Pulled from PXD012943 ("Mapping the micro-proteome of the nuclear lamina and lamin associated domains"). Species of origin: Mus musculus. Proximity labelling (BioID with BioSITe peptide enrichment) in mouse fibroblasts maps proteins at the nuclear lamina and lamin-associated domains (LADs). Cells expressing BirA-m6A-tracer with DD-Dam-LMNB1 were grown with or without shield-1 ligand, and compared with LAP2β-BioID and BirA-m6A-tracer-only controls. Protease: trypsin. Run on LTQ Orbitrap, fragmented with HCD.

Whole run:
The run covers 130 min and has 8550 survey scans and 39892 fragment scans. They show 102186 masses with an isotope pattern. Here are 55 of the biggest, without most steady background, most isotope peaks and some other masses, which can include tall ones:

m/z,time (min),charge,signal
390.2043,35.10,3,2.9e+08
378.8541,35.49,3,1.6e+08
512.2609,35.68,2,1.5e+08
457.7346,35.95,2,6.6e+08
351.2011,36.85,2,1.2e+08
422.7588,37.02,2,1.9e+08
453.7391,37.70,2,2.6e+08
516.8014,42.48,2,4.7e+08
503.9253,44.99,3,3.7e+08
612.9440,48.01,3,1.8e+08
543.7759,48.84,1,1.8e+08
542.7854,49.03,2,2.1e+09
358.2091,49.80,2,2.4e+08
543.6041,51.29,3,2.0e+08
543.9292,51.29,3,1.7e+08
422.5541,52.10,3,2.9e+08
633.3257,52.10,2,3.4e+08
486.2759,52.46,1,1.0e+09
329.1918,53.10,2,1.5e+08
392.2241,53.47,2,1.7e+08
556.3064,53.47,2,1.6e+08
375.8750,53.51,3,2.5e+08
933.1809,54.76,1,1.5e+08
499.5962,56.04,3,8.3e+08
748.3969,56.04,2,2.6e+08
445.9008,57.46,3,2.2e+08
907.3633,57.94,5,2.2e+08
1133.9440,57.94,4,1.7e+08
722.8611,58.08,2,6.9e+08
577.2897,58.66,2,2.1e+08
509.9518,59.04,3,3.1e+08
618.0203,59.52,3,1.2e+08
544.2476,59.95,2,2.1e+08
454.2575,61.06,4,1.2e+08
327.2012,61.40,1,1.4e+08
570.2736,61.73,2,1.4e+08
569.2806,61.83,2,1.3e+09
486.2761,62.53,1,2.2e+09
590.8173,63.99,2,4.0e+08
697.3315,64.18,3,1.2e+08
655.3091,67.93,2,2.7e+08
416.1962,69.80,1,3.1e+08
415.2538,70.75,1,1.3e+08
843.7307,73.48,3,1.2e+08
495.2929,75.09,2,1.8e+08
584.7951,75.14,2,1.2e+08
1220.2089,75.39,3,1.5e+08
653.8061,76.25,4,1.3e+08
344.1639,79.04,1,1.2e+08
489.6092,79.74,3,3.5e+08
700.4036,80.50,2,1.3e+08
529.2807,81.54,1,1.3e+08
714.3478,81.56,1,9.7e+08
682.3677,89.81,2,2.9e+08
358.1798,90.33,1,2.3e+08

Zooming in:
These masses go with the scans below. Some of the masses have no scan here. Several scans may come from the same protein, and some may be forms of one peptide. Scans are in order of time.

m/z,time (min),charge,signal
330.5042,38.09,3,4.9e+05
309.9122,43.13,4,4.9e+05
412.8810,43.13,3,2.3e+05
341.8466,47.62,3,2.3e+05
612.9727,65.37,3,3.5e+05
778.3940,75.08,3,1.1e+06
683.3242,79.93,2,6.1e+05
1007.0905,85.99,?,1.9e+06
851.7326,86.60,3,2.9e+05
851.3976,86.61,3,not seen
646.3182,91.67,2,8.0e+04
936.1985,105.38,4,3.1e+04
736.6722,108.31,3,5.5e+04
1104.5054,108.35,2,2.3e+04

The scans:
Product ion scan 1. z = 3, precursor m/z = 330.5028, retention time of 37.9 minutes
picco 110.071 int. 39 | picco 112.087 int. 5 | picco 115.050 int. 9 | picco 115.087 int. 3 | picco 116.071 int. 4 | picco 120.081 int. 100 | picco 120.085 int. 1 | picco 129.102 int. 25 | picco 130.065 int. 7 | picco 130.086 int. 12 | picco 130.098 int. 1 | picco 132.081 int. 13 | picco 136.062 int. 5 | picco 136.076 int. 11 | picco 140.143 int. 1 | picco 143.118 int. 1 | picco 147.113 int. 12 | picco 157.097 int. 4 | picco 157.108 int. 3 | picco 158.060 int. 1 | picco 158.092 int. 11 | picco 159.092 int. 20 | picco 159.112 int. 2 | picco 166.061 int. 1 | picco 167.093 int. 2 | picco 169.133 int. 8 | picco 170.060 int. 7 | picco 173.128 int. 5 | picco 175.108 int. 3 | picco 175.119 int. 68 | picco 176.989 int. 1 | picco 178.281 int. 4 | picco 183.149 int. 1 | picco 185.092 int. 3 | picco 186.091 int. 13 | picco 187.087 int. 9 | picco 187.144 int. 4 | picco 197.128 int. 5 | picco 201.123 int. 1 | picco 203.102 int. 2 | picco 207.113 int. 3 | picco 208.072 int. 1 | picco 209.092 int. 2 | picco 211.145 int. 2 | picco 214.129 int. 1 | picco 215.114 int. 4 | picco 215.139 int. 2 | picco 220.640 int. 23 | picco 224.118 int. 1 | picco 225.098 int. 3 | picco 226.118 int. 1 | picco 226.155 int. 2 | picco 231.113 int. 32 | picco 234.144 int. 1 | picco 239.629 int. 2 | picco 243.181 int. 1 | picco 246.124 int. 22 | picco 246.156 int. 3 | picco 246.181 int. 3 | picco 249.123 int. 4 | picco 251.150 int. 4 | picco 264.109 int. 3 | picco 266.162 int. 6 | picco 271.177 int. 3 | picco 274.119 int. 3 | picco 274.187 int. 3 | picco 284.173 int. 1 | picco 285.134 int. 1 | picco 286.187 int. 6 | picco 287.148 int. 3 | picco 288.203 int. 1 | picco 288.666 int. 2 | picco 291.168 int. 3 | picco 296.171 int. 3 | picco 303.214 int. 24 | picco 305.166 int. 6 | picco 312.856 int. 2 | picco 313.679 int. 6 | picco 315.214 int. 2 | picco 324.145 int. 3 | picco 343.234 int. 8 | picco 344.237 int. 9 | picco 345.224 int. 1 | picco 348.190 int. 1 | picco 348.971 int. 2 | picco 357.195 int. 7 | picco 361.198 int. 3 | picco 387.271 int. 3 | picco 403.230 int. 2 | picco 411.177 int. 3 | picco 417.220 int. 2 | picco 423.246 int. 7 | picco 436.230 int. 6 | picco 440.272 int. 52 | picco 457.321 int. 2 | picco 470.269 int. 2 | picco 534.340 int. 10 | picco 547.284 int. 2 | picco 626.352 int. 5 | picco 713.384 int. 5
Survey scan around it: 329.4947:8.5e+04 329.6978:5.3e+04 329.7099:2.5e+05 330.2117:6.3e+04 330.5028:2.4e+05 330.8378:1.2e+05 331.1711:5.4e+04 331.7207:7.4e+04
Peptide call: EFSWHKR
Confidence: very strong
Protein: Protein ELYS (Ahctf1, Q8CJF7)
Explained peaks: y1 175.119, y2 303.214, y3 440.272, y3++ 220.640, y4 626.352, y4++ 313.679, y5 713.384, y5++ 357.195, y1-H2O 157.108, y1-NH3 158.092, y2-NH3 286.187, y3-NH3 423.246, y4-NH3++ 305.166, y5-H2O++ 348.190, a2 249.123, internal-SW-CO 246.124, internal-HK 266.162, internal-SW 274.119, internal-WH 324.145, internal-SWH 411.177, imm. H 110.071, imm. R-NH3 112.087, imm. F 120.081, imm. W 159.092

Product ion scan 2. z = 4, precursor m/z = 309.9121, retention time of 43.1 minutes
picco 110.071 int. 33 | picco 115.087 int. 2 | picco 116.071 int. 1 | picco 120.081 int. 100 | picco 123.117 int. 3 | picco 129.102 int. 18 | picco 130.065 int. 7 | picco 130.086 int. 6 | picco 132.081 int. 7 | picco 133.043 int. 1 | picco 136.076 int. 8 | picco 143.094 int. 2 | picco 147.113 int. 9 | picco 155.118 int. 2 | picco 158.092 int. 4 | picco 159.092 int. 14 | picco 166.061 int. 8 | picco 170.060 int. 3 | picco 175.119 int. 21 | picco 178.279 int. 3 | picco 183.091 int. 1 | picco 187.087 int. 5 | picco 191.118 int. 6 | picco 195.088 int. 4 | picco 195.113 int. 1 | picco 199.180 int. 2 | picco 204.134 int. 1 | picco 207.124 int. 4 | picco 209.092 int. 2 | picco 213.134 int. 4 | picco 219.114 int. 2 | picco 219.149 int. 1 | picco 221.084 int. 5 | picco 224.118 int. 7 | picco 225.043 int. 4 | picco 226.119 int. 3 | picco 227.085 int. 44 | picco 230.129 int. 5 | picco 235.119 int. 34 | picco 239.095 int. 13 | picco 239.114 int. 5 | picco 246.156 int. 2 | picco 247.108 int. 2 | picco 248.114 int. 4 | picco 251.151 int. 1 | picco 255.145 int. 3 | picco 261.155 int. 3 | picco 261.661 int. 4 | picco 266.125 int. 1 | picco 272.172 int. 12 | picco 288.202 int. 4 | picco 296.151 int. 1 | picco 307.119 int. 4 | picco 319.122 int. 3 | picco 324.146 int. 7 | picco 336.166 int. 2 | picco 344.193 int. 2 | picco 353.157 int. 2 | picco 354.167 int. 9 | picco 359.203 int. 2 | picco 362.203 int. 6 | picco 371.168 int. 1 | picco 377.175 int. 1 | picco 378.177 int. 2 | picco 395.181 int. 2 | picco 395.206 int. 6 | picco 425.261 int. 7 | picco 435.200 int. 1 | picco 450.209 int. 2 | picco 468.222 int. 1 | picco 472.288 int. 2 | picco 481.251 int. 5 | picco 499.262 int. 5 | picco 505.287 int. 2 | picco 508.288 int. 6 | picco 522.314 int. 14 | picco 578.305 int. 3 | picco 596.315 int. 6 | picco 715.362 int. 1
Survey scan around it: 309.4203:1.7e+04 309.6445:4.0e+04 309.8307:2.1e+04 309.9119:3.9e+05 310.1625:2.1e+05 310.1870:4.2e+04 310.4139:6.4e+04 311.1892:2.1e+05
Peptide call: VFAWHPHTNK
Confidence: very strong
Protein: Aladin (Aaas, P58742)
Explained peaks: y1 147.113, y2 261.155, y3 362.203, y4 499.262, y5 596.315, y1-H2O 129.102, y1-NH3 130.086, y3-H2O 344.193, y4-H2O 481.251, y5-H2O 578.305, y6-H2O 715.362, a2 219.149, internal-PHT 336.166, internal-HTN 353.157, internal-AWH 395.181, internal-PHTN 450.209, imm. H 110.071, imm. F 120.081, imm. W 159.092

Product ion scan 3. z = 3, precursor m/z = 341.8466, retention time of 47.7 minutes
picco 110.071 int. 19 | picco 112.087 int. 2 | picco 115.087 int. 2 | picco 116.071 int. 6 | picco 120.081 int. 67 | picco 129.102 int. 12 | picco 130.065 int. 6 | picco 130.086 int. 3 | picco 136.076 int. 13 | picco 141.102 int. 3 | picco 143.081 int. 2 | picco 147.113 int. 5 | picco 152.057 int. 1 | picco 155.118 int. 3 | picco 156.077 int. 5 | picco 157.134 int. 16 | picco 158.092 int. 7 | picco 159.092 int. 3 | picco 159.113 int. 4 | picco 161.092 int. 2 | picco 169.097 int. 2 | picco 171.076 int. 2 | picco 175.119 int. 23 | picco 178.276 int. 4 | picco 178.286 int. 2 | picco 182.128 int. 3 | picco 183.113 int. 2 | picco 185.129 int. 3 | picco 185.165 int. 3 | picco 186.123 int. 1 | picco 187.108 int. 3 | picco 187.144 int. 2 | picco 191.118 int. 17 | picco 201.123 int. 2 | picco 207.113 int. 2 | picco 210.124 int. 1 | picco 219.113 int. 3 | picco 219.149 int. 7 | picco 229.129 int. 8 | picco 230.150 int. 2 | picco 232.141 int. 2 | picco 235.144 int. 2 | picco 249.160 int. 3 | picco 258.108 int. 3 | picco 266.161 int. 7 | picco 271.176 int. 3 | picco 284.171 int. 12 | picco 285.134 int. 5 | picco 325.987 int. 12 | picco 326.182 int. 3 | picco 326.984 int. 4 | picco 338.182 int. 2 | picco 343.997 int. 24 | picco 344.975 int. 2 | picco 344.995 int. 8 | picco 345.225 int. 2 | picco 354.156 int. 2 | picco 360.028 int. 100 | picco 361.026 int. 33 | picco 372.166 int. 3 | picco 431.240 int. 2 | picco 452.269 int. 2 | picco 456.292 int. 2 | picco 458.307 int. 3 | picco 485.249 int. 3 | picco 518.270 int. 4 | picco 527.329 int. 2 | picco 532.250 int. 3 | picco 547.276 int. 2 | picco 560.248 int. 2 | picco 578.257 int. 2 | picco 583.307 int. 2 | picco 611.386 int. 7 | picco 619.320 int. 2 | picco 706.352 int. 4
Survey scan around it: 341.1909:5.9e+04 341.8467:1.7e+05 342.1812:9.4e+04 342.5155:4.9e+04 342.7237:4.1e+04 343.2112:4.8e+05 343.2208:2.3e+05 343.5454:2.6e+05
Peptide call: AFVSTSFHK
Confidence: very strong
Protein: Protein ELYS (Ahctf1, Q8CJF7)
Explained peaks: y1 147.113, y2 284.171, y3 431.240, y4 518.270, y5 619.320, y6 706.352, b2 219.113, y1-H2O 129.102, y1-NH3 130.086, y2-H2O 266.161, a2 191.118, internal-SFH-H2O 354.156, internal-SFH 372.166, imm. H 110.071, imm. F 120.081

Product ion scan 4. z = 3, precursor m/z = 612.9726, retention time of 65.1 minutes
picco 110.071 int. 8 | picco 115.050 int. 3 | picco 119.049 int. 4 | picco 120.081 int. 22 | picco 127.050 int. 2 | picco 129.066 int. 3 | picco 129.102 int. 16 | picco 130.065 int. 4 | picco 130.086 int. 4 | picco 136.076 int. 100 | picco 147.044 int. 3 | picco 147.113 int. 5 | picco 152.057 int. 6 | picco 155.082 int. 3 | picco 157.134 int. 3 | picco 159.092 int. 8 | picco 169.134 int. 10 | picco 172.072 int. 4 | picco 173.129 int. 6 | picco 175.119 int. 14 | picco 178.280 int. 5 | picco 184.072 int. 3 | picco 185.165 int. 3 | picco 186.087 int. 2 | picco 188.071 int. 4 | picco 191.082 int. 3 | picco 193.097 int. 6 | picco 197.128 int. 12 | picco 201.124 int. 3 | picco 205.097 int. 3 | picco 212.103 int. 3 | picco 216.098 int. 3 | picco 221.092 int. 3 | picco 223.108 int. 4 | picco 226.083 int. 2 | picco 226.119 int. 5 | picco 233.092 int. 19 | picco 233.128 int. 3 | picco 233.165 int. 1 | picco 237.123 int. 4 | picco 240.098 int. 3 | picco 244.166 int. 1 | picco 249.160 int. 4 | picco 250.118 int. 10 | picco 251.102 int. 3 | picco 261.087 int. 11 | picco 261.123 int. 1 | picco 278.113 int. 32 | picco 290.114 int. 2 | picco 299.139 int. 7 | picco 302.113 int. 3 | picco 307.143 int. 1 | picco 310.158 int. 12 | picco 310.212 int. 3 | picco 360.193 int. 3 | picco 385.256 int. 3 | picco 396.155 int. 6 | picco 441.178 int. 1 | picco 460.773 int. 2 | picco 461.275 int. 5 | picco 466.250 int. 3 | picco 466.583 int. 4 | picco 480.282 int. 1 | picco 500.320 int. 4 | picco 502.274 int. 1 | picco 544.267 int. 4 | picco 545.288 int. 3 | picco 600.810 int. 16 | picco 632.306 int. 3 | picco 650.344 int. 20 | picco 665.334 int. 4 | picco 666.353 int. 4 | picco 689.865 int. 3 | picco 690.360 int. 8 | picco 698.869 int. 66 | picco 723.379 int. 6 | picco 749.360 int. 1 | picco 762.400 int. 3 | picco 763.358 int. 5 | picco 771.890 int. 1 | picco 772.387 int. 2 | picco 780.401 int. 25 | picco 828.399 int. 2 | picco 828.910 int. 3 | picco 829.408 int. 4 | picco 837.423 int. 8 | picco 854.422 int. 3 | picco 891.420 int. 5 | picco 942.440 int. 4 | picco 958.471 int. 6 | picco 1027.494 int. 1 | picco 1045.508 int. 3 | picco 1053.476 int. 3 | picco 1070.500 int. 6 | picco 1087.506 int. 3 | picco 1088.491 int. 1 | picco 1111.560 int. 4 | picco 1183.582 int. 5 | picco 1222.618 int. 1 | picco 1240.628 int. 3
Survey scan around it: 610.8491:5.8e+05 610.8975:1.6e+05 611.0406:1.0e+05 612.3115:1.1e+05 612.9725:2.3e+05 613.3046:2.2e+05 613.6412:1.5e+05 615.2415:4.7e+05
Peptide call: YNYPVIQNYYTSRR
Confidence: very strong
Protein: Protein ELYS (Ahctf1, Q8CJF7)
Explained peaks: y1 175.119, y8++ 544.267, y9++ 600.810, y10++ 650.344, y11++ 698.869, y11+++ 466.250, y12++ 780.401, y13++ 837.423, b2 278.113, b3 441.178, y4-NH3 502.274, y5-NH3 665.334, y6-NH3 828.399, y7-NH3 942.440, y8-NH3 1070.500, y9-NH3 1183.582, y11-H2O++ 689.865, y11-NH3++ 690.360, y12-NH3++ 771.890, y13-NH3++ 828.910, b2-NH3 261.087, a2 250.118, internal-PV-CO 169.134, internal-PV 197.128, internal-YP-CO 233.128, internal-YP 261.123, internal-PVI 310.212, internal-YPV 360.193, imm. Y 136.076, y11+++ 13C 466.583, y12-NH3++ 13C 772.387, y13-NH3++ 13C 829.408
Another precursor seems to contribute: M[+15.9949]WQSMC[+57.0215]PLR (2+), giving y3 385.256, y4 545.288, y6 763.358, y7 891.420

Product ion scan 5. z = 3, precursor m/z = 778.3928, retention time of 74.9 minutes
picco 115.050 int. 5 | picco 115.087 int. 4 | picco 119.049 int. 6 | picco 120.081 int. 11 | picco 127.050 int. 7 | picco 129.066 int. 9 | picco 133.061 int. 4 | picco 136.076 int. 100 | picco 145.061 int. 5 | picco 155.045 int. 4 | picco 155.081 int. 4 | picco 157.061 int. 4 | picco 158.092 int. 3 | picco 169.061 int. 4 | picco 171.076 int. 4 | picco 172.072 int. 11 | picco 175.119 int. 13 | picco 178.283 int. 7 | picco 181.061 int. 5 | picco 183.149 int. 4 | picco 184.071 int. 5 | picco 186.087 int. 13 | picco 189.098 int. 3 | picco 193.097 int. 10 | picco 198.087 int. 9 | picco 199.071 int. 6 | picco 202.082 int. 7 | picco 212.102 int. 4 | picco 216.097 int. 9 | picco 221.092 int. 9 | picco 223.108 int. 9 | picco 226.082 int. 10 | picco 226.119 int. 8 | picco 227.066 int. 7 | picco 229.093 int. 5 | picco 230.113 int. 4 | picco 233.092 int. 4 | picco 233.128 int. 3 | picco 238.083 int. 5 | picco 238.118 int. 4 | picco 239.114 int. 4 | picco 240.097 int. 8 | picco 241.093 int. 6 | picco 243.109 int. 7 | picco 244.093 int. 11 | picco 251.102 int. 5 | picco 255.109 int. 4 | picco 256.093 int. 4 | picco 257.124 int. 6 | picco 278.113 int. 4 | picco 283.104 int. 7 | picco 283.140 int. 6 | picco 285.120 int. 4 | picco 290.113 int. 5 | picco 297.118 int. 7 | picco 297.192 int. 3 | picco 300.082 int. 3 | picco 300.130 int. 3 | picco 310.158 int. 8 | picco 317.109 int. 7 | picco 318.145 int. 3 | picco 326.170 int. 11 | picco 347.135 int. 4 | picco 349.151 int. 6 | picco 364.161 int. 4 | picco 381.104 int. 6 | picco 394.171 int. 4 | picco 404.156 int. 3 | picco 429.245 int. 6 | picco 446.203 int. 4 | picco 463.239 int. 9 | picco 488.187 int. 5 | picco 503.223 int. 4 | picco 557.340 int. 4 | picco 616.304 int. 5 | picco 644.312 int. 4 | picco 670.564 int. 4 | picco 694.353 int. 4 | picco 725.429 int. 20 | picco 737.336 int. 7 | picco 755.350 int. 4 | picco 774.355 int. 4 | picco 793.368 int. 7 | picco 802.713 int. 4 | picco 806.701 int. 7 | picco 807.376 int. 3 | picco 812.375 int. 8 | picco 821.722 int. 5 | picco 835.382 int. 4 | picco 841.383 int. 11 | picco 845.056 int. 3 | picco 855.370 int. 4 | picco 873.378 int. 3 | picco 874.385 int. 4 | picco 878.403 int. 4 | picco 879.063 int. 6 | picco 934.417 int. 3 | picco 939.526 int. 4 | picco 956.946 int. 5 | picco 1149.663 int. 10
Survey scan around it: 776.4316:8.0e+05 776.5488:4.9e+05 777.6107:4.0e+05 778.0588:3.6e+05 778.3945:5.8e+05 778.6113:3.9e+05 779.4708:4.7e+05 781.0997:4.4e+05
Peptide call: TSDK[+226.0776]NTYFPLDVPAKGPQK at M+1
Confidence: weak
Protein: Protein ELYS (Ahctf1, Q8CJF7), if the peptide is right
Explained peaks: y4 429.245, y5 557.340, y7 725.429, y9 939.526, y11 1149.663, b6 873.378, b2-H2O 171.076, b6-H2O 855.370, internal-GPQ 283.140, internal-PAK 297.192, internal-PLD 326.170, imm. F 120.081, imm. Y 136.076, b6 13C 874.385

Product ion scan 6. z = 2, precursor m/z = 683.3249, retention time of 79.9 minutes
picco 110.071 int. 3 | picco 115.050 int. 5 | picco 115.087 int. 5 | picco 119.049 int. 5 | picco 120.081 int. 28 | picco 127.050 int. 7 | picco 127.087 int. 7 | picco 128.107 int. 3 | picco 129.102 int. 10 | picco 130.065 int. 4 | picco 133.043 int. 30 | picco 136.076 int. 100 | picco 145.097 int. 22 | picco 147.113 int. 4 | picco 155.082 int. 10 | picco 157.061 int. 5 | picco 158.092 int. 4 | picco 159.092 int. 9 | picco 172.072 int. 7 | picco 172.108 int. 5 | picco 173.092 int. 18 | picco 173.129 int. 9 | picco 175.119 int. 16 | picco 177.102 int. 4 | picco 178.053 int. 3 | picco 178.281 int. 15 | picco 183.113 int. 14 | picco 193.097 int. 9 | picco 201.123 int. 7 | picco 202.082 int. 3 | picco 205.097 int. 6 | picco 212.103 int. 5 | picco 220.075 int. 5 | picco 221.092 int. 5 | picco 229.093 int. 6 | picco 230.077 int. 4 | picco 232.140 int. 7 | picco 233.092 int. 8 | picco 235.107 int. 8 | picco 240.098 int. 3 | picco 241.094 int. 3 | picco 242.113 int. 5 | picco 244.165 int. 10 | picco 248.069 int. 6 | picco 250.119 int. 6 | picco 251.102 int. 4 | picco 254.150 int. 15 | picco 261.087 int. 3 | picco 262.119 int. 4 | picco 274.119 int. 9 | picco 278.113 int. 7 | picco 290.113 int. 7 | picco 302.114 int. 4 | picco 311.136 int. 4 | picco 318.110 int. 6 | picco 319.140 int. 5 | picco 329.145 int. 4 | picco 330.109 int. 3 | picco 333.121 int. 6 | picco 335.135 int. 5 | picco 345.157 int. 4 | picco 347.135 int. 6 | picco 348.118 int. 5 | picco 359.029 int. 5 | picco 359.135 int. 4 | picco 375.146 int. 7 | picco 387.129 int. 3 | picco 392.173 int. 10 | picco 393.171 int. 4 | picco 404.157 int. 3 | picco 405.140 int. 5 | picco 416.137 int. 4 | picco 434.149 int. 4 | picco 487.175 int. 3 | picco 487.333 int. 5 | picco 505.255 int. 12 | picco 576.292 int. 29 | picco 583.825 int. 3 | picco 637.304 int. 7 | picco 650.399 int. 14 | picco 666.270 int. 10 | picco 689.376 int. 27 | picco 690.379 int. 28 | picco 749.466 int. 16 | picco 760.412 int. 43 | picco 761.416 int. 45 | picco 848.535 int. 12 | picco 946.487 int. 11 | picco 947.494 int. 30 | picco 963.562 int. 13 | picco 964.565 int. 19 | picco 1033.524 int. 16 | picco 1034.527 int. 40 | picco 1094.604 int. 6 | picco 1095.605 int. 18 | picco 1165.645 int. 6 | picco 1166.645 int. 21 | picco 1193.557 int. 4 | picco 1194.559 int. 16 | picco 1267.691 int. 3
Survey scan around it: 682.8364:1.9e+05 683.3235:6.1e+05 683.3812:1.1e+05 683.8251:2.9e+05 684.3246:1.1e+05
Peptide call: TAC[+57.0215]SWALALC[+57.0215]GR
Confidence: very strong
Protein: Aladin (Aaas, P58742)
Explained peaks: y1 175.119, y2 232.140, y3 392.173, y4 505.255, y5 576.292, y6 689.376, y7 760.412, y8 946.487, y9 1033.524, y10 1193.557, b2 173.092, b3 333.121, y1-NH3 158.092, y3-NH3 375.146, b2-H2O 155.082, a2 145.097, internal-SWA 345.157, internal-C[+57.0215]SW-H2O 416.137, internal-C[+57.0215]SW 434.149, imm. C(cam) 133.043, imm. W 159.092

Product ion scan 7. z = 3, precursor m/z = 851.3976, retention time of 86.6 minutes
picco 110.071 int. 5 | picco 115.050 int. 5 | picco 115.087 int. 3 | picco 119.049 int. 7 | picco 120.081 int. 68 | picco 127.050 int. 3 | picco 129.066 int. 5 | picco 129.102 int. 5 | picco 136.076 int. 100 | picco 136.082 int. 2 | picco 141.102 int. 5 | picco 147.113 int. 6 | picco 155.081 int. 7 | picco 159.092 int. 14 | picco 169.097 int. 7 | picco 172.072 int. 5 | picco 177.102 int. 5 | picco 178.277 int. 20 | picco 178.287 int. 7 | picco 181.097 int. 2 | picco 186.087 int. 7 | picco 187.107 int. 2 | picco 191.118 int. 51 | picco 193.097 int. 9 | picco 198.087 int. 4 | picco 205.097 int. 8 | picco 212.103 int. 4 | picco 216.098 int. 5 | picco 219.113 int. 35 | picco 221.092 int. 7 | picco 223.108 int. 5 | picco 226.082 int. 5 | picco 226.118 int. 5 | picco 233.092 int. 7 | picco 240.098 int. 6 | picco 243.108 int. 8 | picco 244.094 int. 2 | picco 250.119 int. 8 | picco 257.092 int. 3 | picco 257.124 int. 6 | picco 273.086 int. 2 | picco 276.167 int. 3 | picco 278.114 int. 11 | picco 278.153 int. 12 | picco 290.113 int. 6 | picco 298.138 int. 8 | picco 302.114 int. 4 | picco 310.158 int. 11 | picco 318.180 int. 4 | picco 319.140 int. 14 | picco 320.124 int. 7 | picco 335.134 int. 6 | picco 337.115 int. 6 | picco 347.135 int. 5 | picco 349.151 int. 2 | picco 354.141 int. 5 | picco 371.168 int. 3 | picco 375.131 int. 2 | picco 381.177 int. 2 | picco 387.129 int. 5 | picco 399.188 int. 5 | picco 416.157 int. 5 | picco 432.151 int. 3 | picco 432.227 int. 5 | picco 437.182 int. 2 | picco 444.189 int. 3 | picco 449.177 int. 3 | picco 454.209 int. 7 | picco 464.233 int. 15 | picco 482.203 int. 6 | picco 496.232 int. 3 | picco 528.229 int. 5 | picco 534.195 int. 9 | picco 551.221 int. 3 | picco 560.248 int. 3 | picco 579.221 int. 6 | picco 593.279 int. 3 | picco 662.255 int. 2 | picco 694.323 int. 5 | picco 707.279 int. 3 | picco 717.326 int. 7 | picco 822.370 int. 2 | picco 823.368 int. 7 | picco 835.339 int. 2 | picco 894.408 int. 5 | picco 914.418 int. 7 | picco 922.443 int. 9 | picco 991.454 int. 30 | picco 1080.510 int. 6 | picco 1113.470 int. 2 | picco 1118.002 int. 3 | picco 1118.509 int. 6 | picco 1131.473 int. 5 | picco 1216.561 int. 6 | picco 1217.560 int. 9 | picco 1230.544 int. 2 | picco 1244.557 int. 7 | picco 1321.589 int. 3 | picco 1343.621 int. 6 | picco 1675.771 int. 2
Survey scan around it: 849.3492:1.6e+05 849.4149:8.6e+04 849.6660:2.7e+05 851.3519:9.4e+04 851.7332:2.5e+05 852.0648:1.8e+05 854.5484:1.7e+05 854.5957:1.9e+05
Peptide call: AFVSTSFHK[+226.0776]C[+57.0215]GLPAETEWMK
Confidence: strong
Protein: Protein ELYS (Ahctf1, Q8CJF7)
Explained peaks: y1 147.113, y2 278.153, y3 464.233, y4 593.279, y5 694.323, y6 823.368, y7 894.408, y8 991.454, y8++ 496.232, y11 1321.589, y12 1675.771, y17++ 1118.002, b2 219.113, b3 318.180, y1-H2O 129.102, a2 191.118, internal-PAE 298.138, internal-PAET 399.188, internal-PAETE 528.229, imm. H 110.071, imm. F 120.081, imm. W 159.092, y17++ 13C 1118.509

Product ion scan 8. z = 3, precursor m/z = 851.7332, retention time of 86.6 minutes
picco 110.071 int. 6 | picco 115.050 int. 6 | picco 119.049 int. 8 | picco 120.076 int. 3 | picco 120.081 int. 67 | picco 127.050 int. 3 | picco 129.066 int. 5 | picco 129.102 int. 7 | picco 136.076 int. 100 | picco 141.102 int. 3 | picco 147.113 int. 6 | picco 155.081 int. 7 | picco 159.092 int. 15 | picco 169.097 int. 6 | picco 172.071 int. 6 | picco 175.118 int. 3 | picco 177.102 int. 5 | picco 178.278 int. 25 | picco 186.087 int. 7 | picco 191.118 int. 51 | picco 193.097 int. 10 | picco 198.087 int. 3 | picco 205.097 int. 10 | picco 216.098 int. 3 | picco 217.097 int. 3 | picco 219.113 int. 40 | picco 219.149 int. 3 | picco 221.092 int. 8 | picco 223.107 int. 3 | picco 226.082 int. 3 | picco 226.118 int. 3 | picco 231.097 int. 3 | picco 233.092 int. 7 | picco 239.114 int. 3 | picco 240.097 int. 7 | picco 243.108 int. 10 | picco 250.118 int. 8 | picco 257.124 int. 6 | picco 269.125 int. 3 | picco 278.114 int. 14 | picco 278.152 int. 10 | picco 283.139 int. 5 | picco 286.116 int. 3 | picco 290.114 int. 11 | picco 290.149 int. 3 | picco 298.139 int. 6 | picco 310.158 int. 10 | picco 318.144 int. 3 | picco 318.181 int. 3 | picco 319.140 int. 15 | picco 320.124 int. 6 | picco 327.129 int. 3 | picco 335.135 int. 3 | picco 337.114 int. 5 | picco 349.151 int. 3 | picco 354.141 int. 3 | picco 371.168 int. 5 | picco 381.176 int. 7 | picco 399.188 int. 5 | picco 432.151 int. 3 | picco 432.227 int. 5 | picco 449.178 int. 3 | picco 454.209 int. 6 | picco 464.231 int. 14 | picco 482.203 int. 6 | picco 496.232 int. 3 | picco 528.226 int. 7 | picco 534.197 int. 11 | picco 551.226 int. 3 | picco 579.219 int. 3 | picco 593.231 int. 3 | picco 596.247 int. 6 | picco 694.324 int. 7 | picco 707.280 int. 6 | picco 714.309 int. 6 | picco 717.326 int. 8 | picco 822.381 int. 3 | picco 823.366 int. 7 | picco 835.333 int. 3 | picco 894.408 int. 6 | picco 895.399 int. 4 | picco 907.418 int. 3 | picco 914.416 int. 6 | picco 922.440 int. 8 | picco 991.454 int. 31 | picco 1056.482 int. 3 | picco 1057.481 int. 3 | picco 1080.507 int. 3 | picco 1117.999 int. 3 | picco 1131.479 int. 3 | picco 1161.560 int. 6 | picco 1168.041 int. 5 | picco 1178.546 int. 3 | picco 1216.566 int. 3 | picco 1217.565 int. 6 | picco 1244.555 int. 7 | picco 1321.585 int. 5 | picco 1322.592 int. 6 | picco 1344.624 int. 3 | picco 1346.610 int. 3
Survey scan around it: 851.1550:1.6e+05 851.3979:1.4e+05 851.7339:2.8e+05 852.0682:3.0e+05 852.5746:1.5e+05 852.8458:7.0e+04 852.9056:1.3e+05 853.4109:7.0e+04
Peptide call: AFVSTSFHK[+226.0776]C[+57.0215]GLPAETEWMK at M+1
Confidence: strong
Protein: Protein ELYS (Ahctf1, Q8CJF7)
Explained peaks: y1 147.113, y2 278.152, y3 464.231, y5 694.324, y6 823.366, y7 894.408, y8 991.454, y8++ 496.232, y10 1161.560, y11 1321.585, y17++ 1117.999, b2 219.113, b3 318.181, y1-H2O 129.102, a2 191.118, internal-PAE 298.139, internal-PAET 399.188, internal-PAETE 528.226, internal-PAETEW 714.309, imm. H 110.071, imm. F 120.081, imm. W 159.092, y11 13C 1322.592

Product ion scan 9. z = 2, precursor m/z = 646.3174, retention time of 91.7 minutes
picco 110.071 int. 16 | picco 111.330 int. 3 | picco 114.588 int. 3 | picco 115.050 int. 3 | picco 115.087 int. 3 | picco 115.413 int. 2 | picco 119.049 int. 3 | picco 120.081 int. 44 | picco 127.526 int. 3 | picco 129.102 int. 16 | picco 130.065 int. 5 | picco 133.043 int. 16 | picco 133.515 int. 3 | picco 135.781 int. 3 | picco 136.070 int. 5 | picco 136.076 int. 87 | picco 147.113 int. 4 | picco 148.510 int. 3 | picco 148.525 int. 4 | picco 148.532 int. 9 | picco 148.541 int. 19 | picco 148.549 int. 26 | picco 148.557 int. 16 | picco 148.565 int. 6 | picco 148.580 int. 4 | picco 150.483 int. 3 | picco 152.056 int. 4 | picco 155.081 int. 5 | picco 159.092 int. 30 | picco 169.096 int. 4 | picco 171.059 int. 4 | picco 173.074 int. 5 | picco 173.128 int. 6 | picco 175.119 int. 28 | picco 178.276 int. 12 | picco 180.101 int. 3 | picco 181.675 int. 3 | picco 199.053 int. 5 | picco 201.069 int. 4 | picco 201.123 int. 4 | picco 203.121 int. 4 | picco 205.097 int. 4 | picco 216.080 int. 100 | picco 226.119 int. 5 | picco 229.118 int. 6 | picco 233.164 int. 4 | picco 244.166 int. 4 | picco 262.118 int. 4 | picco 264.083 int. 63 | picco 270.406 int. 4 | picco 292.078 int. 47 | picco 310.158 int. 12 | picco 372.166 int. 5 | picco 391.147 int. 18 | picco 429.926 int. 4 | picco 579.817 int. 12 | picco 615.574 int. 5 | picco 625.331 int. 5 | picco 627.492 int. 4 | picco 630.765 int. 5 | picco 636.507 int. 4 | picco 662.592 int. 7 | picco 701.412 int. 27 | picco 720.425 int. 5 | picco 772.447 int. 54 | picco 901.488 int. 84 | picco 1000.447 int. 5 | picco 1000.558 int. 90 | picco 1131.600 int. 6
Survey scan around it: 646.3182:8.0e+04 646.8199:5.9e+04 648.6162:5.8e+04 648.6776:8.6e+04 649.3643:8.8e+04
Peptide call: C[+57.0215]MVEAWNLLR
Confidence: very strong
Protein: Protein ELYS (Ahctf1, Q8CJF7)
Explained peaks: y1 175.119, y5 701.412, y6 772.447, y7 901.488, y8 1000.558, y9 1131.600, b2 292.078, b3 391.147, a1 133.043, a2 264.083, internal-VE-CO 201.123, internal-VE 229.118, internal-AWN 372.166, imm. W 159.092

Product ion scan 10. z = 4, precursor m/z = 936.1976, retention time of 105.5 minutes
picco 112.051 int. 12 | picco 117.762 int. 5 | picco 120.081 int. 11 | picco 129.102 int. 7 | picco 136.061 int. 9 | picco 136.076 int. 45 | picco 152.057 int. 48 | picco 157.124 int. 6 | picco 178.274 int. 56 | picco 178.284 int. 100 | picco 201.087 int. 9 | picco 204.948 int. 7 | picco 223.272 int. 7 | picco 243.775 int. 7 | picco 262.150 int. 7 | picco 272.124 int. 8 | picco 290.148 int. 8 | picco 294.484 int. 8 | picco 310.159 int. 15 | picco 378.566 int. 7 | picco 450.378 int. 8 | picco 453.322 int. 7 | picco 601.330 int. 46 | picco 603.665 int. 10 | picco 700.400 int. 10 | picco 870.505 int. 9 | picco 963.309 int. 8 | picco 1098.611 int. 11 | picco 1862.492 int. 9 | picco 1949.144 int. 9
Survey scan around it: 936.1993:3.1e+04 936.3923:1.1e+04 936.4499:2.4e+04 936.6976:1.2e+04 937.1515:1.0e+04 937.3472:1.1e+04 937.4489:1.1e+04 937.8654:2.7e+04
Peptide call: AEASFAVSSVC[+57.0215]EGETSTSNSK[+226.0776]TSVLDGIVPIESR at M+1
Confidence: weak
Protein: Protein ELYS (Ahctf1, Q8CJF7), if the peptide is right
Explained peaks: y2 262.150, y5 601.330, y6 700.400, y8 870.505, y10 1098.611, b2 201.087, b3 272.124, imm. F 120.081

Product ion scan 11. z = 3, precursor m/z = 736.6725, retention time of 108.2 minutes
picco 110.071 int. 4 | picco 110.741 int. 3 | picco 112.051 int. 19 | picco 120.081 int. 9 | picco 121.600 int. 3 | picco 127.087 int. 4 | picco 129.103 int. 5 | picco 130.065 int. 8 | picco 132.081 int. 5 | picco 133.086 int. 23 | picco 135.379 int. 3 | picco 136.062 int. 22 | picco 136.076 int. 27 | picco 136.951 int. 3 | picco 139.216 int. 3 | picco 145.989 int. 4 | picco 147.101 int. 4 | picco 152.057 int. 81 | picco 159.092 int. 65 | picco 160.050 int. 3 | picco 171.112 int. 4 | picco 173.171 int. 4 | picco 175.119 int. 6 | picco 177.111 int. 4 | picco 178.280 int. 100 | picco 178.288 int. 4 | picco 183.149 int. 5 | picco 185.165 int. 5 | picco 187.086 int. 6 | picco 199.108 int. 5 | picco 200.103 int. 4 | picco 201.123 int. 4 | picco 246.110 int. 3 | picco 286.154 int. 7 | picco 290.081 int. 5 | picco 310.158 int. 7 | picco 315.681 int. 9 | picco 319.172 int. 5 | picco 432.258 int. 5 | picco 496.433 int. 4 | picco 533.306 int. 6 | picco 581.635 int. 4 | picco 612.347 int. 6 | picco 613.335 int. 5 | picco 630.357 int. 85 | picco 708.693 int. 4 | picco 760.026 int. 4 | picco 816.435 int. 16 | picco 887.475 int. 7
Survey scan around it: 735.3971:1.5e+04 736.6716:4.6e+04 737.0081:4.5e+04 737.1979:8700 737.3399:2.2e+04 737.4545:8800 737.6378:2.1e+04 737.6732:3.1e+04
Peptide call: VWEAQMWTC[+57.0215]EAWPTLSGR
Confidence: strong
Protein: Aladin (Aaas, P58742)
Explained peaks: y1 175.119, y3 319.172, y4 432.258, y5 533.306, y6 630.357, y6++ 315.681, y7 816.435, y8 887.475, b2 286.154, y6-H2O 612.347, y6-NH3 613.335, imm. W 159.092

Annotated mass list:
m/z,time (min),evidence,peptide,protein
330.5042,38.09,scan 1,EFSWHKR,Ahctf1
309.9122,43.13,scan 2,VFAWHPHTNK,Aaas
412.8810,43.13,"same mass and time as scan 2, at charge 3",VFAWHPHTNK,Aaas
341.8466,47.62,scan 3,AFVSTSFHK,Ahctf1
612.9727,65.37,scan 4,YNYPVIQNYYTSRR,Ahctf1
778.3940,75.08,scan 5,TSDK[+226.0776]NTYFPLDVPAKGPQK at M+1 (only a guess),"Ahctf1, if the peptide is right"
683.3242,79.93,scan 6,TAC[+57.0215]SWALALC[+57.0215]GR,Aaas
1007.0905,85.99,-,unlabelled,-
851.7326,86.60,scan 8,AFVSTSFHK[+226.0776]C[+57.0215]GLPAETEWMK at M+1,Ahctf1
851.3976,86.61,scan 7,AFVSTSFHK[+226.0776]C[+57.0215]GLPAETEWMK,Ahctf1
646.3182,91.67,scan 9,C[+57.0215]MVEAWNLLR,Ahctf1
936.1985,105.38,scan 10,AEASFAVSSVC[+57.0215]EGETSTSNSK[+226.0776]TSVLDGIVPIESR at M+1 (only a guess),"Ahctf1, if the peptide is right"
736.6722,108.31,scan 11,VWEAQMWTC[+57.0215]EAWPTLSGR,Aaas
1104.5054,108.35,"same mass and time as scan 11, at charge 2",VWEAQMWTC[+57.0215]EAWPTLSGR,Aaas

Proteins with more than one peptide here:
- Scans 1, 3, 4, 7, 8 and 9: 5 peptides of Protein ELYS (Ahctf1, Q8CJF7). These scans cover residues 85-91, 694-707, 888-897 and 1257-1276 of its 2243 residues. Scans 5 and 10 may belong here too.
- Scans 2, 6 and 11: 3 peptides of Aladin (Aaas, P58742). These scans cover residues 109-120, 156-165 and 313-330 of its 546 residues.